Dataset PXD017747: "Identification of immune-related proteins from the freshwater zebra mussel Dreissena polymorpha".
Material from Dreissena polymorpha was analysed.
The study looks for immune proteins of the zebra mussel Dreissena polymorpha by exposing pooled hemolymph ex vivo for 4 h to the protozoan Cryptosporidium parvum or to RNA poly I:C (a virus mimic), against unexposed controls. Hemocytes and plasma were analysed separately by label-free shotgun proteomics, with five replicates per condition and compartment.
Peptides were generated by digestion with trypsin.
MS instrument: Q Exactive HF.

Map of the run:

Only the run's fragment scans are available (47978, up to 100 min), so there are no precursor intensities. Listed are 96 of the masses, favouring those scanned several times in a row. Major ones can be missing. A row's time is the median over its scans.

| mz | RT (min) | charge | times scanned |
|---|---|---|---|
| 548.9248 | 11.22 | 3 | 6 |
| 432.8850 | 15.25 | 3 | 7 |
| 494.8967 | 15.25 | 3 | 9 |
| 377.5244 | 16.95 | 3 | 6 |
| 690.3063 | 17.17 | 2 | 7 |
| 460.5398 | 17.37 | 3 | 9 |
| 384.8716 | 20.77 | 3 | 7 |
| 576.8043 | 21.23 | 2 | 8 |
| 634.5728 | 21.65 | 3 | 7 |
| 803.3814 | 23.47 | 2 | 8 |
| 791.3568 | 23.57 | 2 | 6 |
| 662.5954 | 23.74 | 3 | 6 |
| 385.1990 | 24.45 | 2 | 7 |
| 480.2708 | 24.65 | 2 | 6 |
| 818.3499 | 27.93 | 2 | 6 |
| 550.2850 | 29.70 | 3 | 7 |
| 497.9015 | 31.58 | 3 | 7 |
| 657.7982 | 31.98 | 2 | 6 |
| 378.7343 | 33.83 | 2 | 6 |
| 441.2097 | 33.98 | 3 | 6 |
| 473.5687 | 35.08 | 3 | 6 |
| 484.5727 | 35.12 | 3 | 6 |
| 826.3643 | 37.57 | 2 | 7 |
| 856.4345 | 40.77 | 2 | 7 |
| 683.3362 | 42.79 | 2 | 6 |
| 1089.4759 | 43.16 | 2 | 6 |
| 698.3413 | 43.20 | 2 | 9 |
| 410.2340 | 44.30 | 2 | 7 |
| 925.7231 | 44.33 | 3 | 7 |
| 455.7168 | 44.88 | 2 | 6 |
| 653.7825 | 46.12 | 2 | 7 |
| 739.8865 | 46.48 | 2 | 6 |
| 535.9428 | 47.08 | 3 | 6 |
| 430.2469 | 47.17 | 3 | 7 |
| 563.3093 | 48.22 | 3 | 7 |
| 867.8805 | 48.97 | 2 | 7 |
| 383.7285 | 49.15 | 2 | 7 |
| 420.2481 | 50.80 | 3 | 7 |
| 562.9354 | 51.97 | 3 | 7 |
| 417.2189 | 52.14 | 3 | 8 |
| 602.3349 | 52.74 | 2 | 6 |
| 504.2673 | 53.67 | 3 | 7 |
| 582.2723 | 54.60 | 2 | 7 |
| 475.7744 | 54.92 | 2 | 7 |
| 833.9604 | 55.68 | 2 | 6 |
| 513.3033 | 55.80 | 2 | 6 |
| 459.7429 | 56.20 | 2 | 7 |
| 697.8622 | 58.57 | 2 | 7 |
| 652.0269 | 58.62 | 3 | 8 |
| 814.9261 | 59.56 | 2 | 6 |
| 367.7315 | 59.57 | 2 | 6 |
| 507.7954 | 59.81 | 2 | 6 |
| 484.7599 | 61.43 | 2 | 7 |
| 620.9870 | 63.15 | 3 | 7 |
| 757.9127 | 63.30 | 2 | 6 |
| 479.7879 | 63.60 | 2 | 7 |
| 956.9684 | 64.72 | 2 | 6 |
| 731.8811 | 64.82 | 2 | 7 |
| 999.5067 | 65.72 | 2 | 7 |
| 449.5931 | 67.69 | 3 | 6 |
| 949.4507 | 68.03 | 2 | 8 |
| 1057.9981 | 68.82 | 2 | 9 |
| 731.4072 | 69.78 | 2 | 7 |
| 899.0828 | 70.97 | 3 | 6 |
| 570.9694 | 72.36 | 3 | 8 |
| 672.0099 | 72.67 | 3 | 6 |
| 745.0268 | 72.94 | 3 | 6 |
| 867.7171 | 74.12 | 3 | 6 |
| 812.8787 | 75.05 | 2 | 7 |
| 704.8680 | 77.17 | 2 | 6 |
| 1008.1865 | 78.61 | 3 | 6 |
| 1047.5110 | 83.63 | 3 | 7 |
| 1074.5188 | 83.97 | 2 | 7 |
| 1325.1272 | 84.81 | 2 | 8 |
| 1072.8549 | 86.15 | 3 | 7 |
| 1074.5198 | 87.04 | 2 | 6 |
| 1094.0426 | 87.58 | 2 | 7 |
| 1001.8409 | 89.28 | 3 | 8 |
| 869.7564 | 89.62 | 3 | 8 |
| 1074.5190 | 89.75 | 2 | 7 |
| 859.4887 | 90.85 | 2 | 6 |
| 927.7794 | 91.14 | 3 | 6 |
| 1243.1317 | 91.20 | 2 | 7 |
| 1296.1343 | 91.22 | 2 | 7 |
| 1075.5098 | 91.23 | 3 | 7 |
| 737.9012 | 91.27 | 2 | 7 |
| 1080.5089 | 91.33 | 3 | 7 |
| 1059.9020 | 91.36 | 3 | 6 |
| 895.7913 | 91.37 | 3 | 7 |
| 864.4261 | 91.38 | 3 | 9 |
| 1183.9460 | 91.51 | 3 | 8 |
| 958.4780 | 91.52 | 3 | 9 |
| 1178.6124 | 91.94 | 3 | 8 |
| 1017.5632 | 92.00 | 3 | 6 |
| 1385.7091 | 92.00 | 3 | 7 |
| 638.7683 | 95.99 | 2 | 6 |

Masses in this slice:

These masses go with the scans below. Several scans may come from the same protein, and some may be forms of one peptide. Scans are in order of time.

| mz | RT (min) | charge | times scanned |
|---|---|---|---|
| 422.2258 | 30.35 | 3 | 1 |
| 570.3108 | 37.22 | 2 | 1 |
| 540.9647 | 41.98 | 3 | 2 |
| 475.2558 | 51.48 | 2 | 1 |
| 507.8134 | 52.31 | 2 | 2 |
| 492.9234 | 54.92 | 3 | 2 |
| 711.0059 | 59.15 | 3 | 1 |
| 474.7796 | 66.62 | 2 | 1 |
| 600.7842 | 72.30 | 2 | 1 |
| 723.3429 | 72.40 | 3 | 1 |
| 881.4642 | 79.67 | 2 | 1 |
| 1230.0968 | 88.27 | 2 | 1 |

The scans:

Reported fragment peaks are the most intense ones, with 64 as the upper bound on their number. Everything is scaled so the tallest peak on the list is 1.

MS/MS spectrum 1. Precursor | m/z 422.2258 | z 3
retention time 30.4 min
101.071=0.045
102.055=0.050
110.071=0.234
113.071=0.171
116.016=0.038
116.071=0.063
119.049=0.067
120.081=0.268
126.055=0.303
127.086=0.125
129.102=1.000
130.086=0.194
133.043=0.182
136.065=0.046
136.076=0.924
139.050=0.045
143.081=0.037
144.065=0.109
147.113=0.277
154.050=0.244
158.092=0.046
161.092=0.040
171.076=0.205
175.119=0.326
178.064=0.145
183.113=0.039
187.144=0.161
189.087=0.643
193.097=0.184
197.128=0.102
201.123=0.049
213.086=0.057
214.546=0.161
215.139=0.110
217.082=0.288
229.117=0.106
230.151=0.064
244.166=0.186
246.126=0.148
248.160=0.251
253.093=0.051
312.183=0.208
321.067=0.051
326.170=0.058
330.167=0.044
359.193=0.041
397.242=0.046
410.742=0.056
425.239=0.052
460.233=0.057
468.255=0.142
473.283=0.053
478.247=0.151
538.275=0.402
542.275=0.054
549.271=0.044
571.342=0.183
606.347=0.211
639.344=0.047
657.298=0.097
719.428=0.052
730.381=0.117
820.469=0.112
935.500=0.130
Assignment: SEIDTIKTETK (confidence 0.99)
Peak annotations: 129.102 -> y1-H2O | 189.087 -> a2 | 217.082 -> b2 | 147.113 -> y1 | 248.160 -> y2 | 606.347 -> y5 | 130.086 -> y1-NH3 | 478.247 -> y4 | 468.255 -> y8^2 | 935.500 -> y8 | 820.469 -> y7 | 230.151 -> y2-H2O | 116.071 -> y2-NH3^2 | 410.742 -> y7^2 | 719.428 -> y6 | 102.055 -> imm(E) | 330.167 -> b3 | 359.193 -> y3-H2O

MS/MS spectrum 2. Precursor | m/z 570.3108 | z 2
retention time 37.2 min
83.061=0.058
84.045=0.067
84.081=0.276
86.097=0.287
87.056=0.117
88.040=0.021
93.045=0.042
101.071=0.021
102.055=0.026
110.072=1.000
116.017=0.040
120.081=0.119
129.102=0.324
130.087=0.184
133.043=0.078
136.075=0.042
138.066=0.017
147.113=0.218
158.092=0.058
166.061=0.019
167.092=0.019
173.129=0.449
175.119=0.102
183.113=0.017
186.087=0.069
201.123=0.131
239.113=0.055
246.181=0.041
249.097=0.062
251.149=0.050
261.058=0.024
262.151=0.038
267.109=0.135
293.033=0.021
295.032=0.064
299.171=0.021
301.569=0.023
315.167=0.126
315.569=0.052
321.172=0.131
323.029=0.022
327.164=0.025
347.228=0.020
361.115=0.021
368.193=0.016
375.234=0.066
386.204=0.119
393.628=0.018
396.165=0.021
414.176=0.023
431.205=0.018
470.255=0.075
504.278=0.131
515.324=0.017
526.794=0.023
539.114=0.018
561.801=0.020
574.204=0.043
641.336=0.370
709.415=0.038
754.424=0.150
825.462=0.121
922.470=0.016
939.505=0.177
Assignment: SLNAIHEISR (confidence 0.99)
Peak annotations: 110.072 -> imm(H) | 173.129 -> a2 | 641.336 -> y5 | 86.097 -> imm(L/I) | 939.505 -> y8 | 754.424 -> y6 | 267.109 -> internal-HE | 321.172 -> y5^2 | 201.123 -> b2 | 504.278 -> y4 | 315.167 -> b3 | 825.462 -> y7 | 386.204 -> b4 | 87.056 -> imm(N) | 175.119 -> y1 | 470.255 -> y8^2 | 186.087 -> internal-NA | 84.045 -> imm(E-H2O) | 375.234 -> y3 | 249.097 -> internal-HE-H2O | 158.092 -> y1-NH3 | 239.113 -> internal-HE-CO | 251.149 -> internal-IH | 262.151 -> y2 | 102.055 -> imm(E) | 526.794 -> y9^2 | 299.171 -> internal-LNA | 561.801 -> p-NH3^2 | 183.113 -> b2-H2O | 368.193 -> b4-H2O | 922.470 -> y8-NH3

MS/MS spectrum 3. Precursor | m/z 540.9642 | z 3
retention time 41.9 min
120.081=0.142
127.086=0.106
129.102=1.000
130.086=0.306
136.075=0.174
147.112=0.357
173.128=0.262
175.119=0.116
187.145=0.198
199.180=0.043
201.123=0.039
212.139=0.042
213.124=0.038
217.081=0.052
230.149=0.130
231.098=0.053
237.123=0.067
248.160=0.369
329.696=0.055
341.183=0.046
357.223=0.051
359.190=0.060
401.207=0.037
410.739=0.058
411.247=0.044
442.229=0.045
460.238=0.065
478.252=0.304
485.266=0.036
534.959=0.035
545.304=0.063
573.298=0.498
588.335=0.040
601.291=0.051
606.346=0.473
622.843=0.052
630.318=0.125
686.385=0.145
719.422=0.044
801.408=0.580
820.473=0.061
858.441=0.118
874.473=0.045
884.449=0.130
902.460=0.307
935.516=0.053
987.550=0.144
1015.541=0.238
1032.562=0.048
Against scan 1, the neutral mass is about 356.22 Da heavier. Recurring here: scan 1's y1, y2, y4, y5, y6, y7, y7^2 and y8. Moved by the same mass: scan 1's b2 to 573.298 (b5 here), b3 to 686.385 (b6 here).
Assignment: SLRSEIDTIKTETK (confidence 0.99)
Peak annotations: 129.102 -> y1-H2O | 801.408 -> b7 | 573.298 -> b5 | 606.346 -> y5 | 248.160 -> y2 | 147.112 -> y1 | 902.460 -> b8 | 130.086 -> y1-NH3 | 478.252 -> y4 | 173.128 -> a2 | 1015.541 -> b9 | 686.385 -> b6 | 987.550 -> a9 | 230.149 -> y2-H2O | 884.449 -> b8-H2O | 460.238 -> y4-H2O | 545.304 -> a5 | 820.473 -> y7 | 359.190 -> y3-H2O | 410.739 -> y7^2 | 935.516 -> y8 | 231.098 -> internal-TE | 217.081 -> internal-SE | 622.843 -> b11^2 | 357.223 -> b3 | 719.422 -> y6 | 588.335 -> y5-H2O | 201.123 -> b2 | 401.207 -> b7^2 | 534.959 -> p-H2O^3

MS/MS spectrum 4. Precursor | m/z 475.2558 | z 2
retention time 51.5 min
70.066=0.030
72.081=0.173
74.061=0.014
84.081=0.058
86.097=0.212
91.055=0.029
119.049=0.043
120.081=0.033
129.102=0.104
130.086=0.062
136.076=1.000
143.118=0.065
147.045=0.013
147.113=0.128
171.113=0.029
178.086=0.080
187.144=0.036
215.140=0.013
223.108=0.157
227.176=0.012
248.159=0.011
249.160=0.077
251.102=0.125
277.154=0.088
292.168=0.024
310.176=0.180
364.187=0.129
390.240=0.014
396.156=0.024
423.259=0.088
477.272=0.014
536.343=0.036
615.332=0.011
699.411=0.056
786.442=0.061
Assignment: YSYIIYK (confidence 0.99)
Peak annotations: 136.076 -> imm(Y) | 86.097 -> imm(L/I) | 310.176 -> y2 | 223.108 -> a2 | 364.187 -> internal-SYI | 147.113 -> y1 | 251.102 -> b2 | 129.102 -> y1-H2O | 277.154 -> internal-YI | 423.259 -> y3 | 249.160 -> internal-YI-CO | 130.086 -> y1-NH3 | 786.442 -> y6 | 84.081 -> imm(K-NH3) | 699.411 -> y5 | 536.343 -> y4 | 396.156 -> b3-H2O | 292.168 -> y2-H2O | 390.240 -> internal-YII | 477.272 -> internal-SYII | 227.176 -> internal-II

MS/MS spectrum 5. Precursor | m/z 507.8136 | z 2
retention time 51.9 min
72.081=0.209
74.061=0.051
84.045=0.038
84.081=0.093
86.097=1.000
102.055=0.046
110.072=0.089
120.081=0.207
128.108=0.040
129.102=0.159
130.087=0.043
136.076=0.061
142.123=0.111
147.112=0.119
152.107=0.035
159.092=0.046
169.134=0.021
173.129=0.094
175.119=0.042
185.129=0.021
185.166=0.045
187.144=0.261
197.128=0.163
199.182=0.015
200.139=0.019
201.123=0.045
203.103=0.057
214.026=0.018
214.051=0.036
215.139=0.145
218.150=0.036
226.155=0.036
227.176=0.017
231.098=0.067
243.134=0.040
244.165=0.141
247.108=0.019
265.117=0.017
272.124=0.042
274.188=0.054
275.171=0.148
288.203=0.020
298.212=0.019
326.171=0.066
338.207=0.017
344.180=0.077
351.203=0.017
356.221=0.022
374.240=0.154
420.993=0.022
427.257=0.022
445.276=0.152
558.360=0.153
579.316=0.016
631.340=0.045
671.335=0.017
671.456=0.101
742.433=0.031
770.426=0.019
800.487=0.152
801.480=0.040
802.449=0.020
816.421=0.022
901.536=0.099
Assignment: ITEIIAVGAK (confidence 0.99)
Peak annotations: 86.097 -> imm(L/I) | 187.144 -> a2 | 72.081 -> imm(V) | 197.128 -> b2-H2O | 129.102 -> y1-H2O | 374.240 -> y4 | 558.360 -> y6 | 800.487 -> y8 | 445.276 -> y5 | 275.171 -> y3 | 215.139 -> b2 | 147.112 -> y1 | 901.536 -> y9 | 84.081 -> imm(K-NH3) | 344.180 -> b3 | 231.098 -> internal-TE | 326.171 -> b3-H2O | 203.103 -> internal-TE-CO | 74.061 -> imm(T) | 102.055 -> imm(E) | 201.123 -> y2-NH3 | 130.087 -> y1-NH3 | 243.134 -> internal-EI | 84.045 -> imm(E-H2O) | 218.150 -> y2 | 356.221 -> internal-EII | 427.257 -> internal-EIIA | 185.129 -> internal-IA | 298.212 -> internal-IIA | 200.139 -> y2-H2O | 338.207 -> internal-EII-H2O | 227.176 -> internal-II | 199.182 -> internal-II-CO

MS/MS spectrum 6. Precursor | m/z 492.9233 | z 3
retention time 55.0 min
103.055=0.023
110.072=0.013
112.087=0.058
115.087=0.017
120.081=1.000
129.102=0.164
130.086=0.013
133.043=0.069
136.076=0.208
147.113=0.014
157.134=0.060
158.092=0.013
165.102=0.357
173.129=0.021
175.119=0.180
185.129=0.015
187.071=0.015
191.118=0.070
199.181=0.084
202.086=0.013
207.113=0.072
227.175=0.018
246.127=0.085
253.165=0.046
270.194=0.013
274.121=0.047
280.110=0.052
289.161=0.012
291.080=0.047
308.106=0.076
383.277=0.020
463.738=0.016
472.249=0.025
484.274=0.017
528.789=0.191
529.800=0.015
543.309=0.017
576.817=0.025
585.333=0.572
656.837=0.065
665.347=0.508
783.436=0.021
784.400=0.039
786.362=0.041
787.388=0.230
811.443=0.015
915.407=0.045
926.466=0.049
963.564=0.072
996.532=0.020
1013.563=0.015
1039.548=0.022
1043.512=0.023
Assignment: FC(+57.02)LIRPLC(+57.02)QNR (confidence 0.99)
Peak annotations: 120.081 -> imm(F) | 585.333 -> y9^2 | 665.347 -> y10^2 | 787.388 -> y6 | 528.789 -> y8^2 | 175.119 -> y1 | 246.127 -> internal-C(+57.02)L-CO | 199.181 -> internal-LI-CO | 308.106 -> b2 | 133.043 -> imm(C(cam)) | 656.837 -> y10-NH3^2 | 112.087 -> imm(R-NH3) | 280.110 -> a2 | 926.466 -> y7-NH3 | 274.121 -> internal-C(+57.02)L | 472.249 -> y7^2 | 576.817 -> y9-NH3^2 | 1043.512 -> b8-NH3 | 1039.548 -> y8-NH3 | 383.277 -> internal-LIR | 227.175 -> internal-LI | 543.309 -> internal-C(+57.02)LIR | 463.738 -> y7-NH3^2 | 158.092 -> y1-NH3 | 270.194 -> internal-IR | 289.161 -> y2

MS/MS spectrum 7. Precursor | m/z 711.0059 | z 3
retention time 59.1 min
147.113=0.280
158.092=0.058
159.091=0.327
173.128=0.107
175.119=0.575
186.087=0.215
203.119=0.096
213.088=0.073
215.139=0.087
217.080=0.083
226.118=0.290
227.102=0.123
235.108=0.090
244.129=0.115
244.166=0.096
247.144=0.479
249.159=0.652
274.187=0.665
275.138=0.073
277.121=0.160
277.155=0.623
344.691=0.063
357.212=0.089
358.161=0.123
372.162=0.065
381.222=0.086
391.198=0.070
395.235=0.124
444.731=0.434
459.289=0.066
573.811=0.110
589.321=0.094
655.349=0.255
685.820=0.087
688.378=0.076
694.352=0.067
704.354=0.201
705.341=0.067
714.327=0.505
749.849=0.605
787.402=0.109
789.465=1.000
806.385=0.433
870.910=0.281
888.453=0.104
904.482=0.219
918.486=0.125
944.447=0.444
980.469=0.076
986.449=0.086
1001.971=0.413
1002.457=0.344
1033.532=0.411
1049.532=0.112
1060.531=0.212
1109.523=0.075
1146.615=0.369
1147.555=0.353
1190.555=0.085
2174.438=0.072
Assignment: KDFELAGYGFDAEREEVR (confidence 0.99)
Peak annotations: 274.187 -> y2 | 749.849 -> y13^2 | 175.119 -> y1 | 714.327 -> y12^2 | 944.447 -> y16^2 | 444.731 -> y7^2 | 806.385 -> y14^2 | 1001.971 -> y17^2 | 226.118 -> b2-H2O | 870.910 -> y15^2 | 704.354 -> b6 | 227.102 -> b2-NH3 | 358.161 -> internal-EEV | 244.129 -> b2 | 888.453 -> y7 | 685.820 -> y11^2 | 986.449 -> y8-NH3 | 1190.555 -> y10-NH3 | 688.378 -> y5 | 391.198 -> b3 | 705.341 -> p-NH3^3 | 344.691 -> y5^2 | 158.092 -> y1-NH3

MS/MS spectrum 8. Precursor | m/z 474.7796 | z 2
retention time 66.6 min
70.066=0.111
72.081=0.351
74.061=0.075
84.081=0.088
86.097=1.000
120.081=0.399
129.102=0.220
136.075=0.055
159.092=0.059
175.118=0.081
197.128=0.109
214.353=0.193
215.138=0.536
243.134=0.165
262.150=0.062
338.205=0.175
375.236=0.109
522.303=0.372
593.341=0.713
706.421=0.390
Assignment: EIIAFISR (confidence 0.99)
Peak annotations: 86.097 -> imm(L/I) | 593.341 -> y5 | 215.138 -> a2 | 120.081 -> imm(F) | 706.421 -> y6 | 522.303 -> y4 | 338.205 -> b3-H2O | 243.134 -> b2 | 375.236 -> y3 | 175.118 -> y1 | 262.150 -> y2

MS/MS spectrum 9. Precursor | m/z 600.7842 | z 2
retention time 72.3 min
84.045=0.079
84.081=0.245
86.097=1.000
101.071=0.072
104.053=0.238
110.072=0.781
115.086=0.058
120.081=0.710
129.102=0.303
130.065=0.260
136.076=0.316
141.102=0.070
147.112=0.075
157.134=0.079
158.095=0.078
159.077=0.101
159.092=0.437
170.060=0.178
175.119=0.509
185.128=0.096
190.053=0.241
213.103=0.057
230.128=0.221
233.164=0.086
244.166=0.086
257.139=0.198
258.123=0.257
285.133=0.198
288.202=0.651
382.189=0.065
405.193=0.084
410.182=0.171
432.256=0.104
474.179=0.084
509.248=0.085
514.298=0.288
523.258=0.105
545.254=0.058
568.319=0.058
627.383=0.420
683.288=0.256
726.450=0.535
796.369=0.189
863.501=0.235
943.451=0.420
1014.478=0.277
Assignment: WAFLC(+57.02)AYNR (confidence 0.99)
Peak annotations: 86.097 -> imm(L/I) | 120.081 -> imm(F) | 175.119 -> y1 | 159.092 -> imm(W) | 943.451 -> y7 | 136.076 -> imm(Y) | 1014.478 -> y8 | 258.123 -> b2 | 683.288 -> y5 | 230.128 -> a2 | 796.369 -> y6 | 523.258 -> y4 | 405.193 -> b3 | 158.095 -> y1-NH3

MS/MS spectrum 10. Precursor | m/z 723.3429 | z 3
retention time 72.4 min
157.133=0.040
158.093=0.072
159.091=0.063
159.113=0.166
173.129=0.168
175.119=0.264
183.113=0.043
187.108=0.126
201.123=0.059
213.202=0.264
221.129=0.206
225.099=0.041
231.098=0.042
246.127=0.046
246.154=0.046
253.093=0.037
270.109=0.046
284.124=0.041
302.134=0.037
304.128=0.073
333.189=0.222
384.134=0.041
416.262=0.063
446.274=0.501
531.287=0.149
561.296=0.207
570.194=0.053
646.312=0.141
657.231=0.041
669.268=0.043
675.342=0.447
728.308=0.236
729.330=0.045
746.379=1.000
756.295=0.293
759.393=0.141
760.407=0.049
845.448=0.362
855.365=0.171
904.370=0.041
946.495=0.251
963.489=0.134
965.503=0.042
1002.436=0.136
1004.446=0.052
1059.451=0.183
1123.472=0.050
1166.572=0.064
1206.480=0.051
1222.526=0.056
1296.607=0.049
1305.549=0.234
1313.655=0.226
Assignment: VSDAMDHVFGYTVANDLSAR (confidence 0.99)
Peak annotations: 746.379 -> y7 | 446.274 -> y4 | 675.342 -> y6 | 845.448 -> y8 | 756.295 -> b7 | 175.119 -> y1 | 946.495 -> y9 | 728.308 -> a7 | 1305.549 -> b12-H2O | 1313.655 -> y12 | 333.189 -> y3 | 561.296 -> y5 | 1059.451 -> b10 | 855.365 -> b8 | 173.129 -> internal-TV-CO | 159.113 -> a2 | 1002.436 -> b9 | 187.108 -> b2 | 158.093 -> y1-NH3 | 1166.572 -> y11 | 201.123 -> internal-TV | 1222.526 -> b11 | 1296.607 -> y12-NH3 | 246.154 -> y2 | 183.113 -> internal-TV-H2O | 225.099 -> internal-DH-CO | 284.124 -> b3-H2O | 384.134 -> internal-MDH | 302.134 -> b3 | 253.093 -> internal-DH

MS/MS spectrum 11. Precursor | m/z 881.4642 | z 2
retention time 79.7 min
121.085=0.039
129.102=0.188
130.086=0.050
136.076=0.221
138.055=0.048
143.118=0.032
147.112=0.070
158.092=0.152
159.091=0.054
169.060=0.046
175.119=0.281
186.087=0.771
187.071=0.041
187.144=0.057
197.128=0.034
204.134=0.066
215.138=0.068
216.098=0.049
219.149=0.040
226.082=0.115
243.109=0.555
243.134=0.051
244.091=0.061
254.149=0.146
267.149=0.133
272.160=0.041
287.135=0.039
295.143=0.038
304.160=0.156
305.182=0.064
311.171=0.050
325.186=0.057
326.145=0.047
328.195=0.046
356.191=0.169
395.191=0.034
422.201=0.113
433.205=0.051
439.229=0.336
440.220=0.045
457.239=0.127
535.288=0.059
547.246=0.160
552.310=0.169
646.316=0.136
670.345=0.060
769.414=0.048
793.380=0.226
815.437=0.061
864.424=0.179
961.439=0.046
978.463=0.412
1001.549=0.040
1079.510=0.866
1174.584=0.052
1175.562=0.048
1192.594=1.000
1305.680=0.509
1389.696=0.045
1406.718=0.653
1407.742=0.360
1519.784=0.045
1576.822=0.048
Assignment: NAGLTILTNAFVNEER (confidence 0.99)
Peak annotations: 1192.594 -> y10 | 1079.510 -> y9 | 186.087 -> b2 | 1406.718 -> y12 | 243.109 -> b3 | 1305.680 -> y11 | 978.463 -> y8 | 439.229 -> b5-H2O | 175.119 -> y1 | 793.380 -> y6 | 864.424 -> y7 | 552.310 -> b6-H2O | 356.191 -> b4 | 547.246 -> y4 | 304.160 -> y2 | 158.092 -> a2 | 254.149 -> internal-GLT-H2O | 646.316 -> y5 | 457.239 -> b5 | 226.082 -> b3-NH3 | 215.138 -> internal-LT | 815.437 -> y15-H2O^2 | 244.091 -> internal-NE | 187.144 -> internal-LT-CO | 1174.584 -> y10-H2O | 433.205 -> y3 | 216.098 -> internal-TN | 1175.562 -> y10-NH3 | 1576.822 -> y14 | 328.195 -> a4 | 961.439 -> y8-NH3 | 169.060 -> b2-NH3 | 440.220 -> b5-NH3 | 1389.696 -> y12-NH3 | 272.160 -> internal-GLT | 287.135 -> y2-NH3 | 197.128 -> internal-LT-H2O

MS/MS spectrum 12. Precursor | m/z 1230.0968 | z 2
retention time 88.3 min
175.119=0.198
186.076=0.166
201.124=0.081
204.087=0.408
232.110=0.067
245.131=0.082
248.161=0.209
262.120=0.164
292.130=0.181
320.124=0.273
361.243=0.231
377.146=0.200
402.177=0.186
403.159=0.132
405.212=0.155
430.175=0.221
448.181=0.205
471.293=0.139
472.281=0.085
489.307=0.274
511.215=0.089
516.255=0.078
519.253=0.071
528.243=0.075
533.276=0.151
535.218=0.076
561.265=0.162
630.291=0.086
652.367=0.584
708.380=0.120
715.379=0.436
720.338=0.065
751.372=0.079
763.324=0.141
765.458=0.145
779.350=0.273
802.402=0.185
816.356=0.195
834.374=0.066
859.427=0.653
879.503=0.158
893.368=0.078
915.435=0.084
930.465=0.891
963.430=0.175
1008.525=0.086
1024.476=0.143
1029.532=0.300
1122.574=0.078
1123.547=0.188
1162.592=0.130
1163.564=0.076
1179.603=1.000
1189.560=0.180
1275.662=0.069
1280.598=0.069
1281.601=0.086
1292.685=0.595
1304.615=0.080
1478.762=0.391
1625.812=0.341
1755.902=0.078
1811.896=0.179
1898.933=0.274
Assignment: AGFGDLSGEFWLGNENIYQLTK (confidence 0.99)
Peak annotations: 1179.603 -> y10 | 1292.685 -> y11 | 652.367 -> y5 | 1478.762 -> y12 | 1625.812 -> y13 | 1898.933 -> y16 | 489.307 -> y4 | 320.124 -> internal-FGD | 361.243 -> y3 | 430.175 -> b5-H2O | 248.161 -> y2 | 448.181 -> b5 | 377.146 -> internal-GFGD | 816.356 -> b9-H2O | 292.130 -> internal-YQ | 1811.896 -> y15 | 963.430 -> b10-H2O | 262.120 -> internal-GFG | 561.265 -> b6 | 879.503 -> y7 | 405.212 -> internal-IYQ | 533.276 -> a6 | 765.458 -> y6 | 471.293 -> y4-H2O | 1162.592 -> y10-NH3 | 1281.601 -> b12 isotope | 1008.525 -> y8 | 630.291 -> b7-H2O | 472.281 -> y4-NH3 | 201.124 -> internal-LS | 1122.574 -> y9 | 519.253 -> internal-NIYQ | 1275.662 -> y11-NH3 | 1280.598 -> b12 | 834.374 -> b9

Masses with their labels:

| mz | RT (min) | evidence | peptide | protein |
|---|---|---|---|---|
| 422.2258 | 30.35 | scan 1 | SEIDTIKTETK | Fibrinogen C-terminal domain-containing protein (A0A9D4F7Y5) |
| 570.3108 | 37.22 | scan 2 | SLNAIHEISR | a variant or close relative of Fibrinogen C-terminal domain-containing protein (A0A9D4F7Y5) |
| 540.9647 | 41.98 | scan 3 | SLRSEIDTIKTETK | Fibrinogen C-terminal domain-containing protein (A0A9D4F7Y5) |
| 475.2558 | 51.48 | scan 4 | YSYIIYK | ADF-H domain-containing protein (A0A9D4R2Y1) |
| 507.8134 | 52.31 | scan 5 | ITEIIAVGAK | Beta-ureidopropionase (A0A9D4RQZ1) |
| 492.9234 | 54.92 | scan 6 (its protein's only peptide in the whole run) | FC(+57.02)LIRPLC(+57.02)QNR | Uncharacterized protein (A0A9D4DCV8) (rests on one peptide) |
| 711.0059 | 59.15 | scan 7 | KDFELAGYGFDAEREEVR | Beta-ureidopropionase (A0A9D4RQZ1) |
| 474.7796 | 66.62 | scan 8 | EIIAFISR | Fumarylacetoacetase-like C-terminal domain-containing protein (A0A9D4MZA8) |
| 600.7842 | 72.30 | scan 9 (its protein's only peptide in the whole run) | WAFLC(+57.02)AYNR | Uncharacterized protein (A0A9D4FAR2) (rests on one peptide) |
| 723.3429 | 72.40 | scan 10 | VSDAMDHVFGYTVANDLSAR | Fumarylacetoacetase-like C-terminal domain-containing protein (A0A9D4MZA8) |
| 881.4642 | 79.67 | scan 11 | NAGLTILTNAFVNEER | Uncharacterized protein (A0A9D4J8F8) |
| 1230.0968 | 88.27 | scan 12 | AGFGDLSGEFWLGNENIYQLTK | Fibrinogen C-terminal domain-containing protein (A0A9D4F7Y5) |

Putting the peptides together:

- Scans 1, 2, 3 and 12: 4 peptides of Fibrinogen C-terminal domain-containing protein (DPMN_145215, A0A9D4F7Y5) or of its close relatives.
- Scans 5 and 7: 2 peptides of Beta-ureidopropionase (DPMN_001585, A0A9D4RQZ1). These scans cover residues 49-66 and 99-108 of its 384 residues.
- Scans 8 and 10: 2 peptides of Fumarylacetoacetase-like C-terminal domain-containing protein (DPMN_010756, A0A9D4MZA8). These scans cover residues 147-166 and 232-239 of its 288 residues.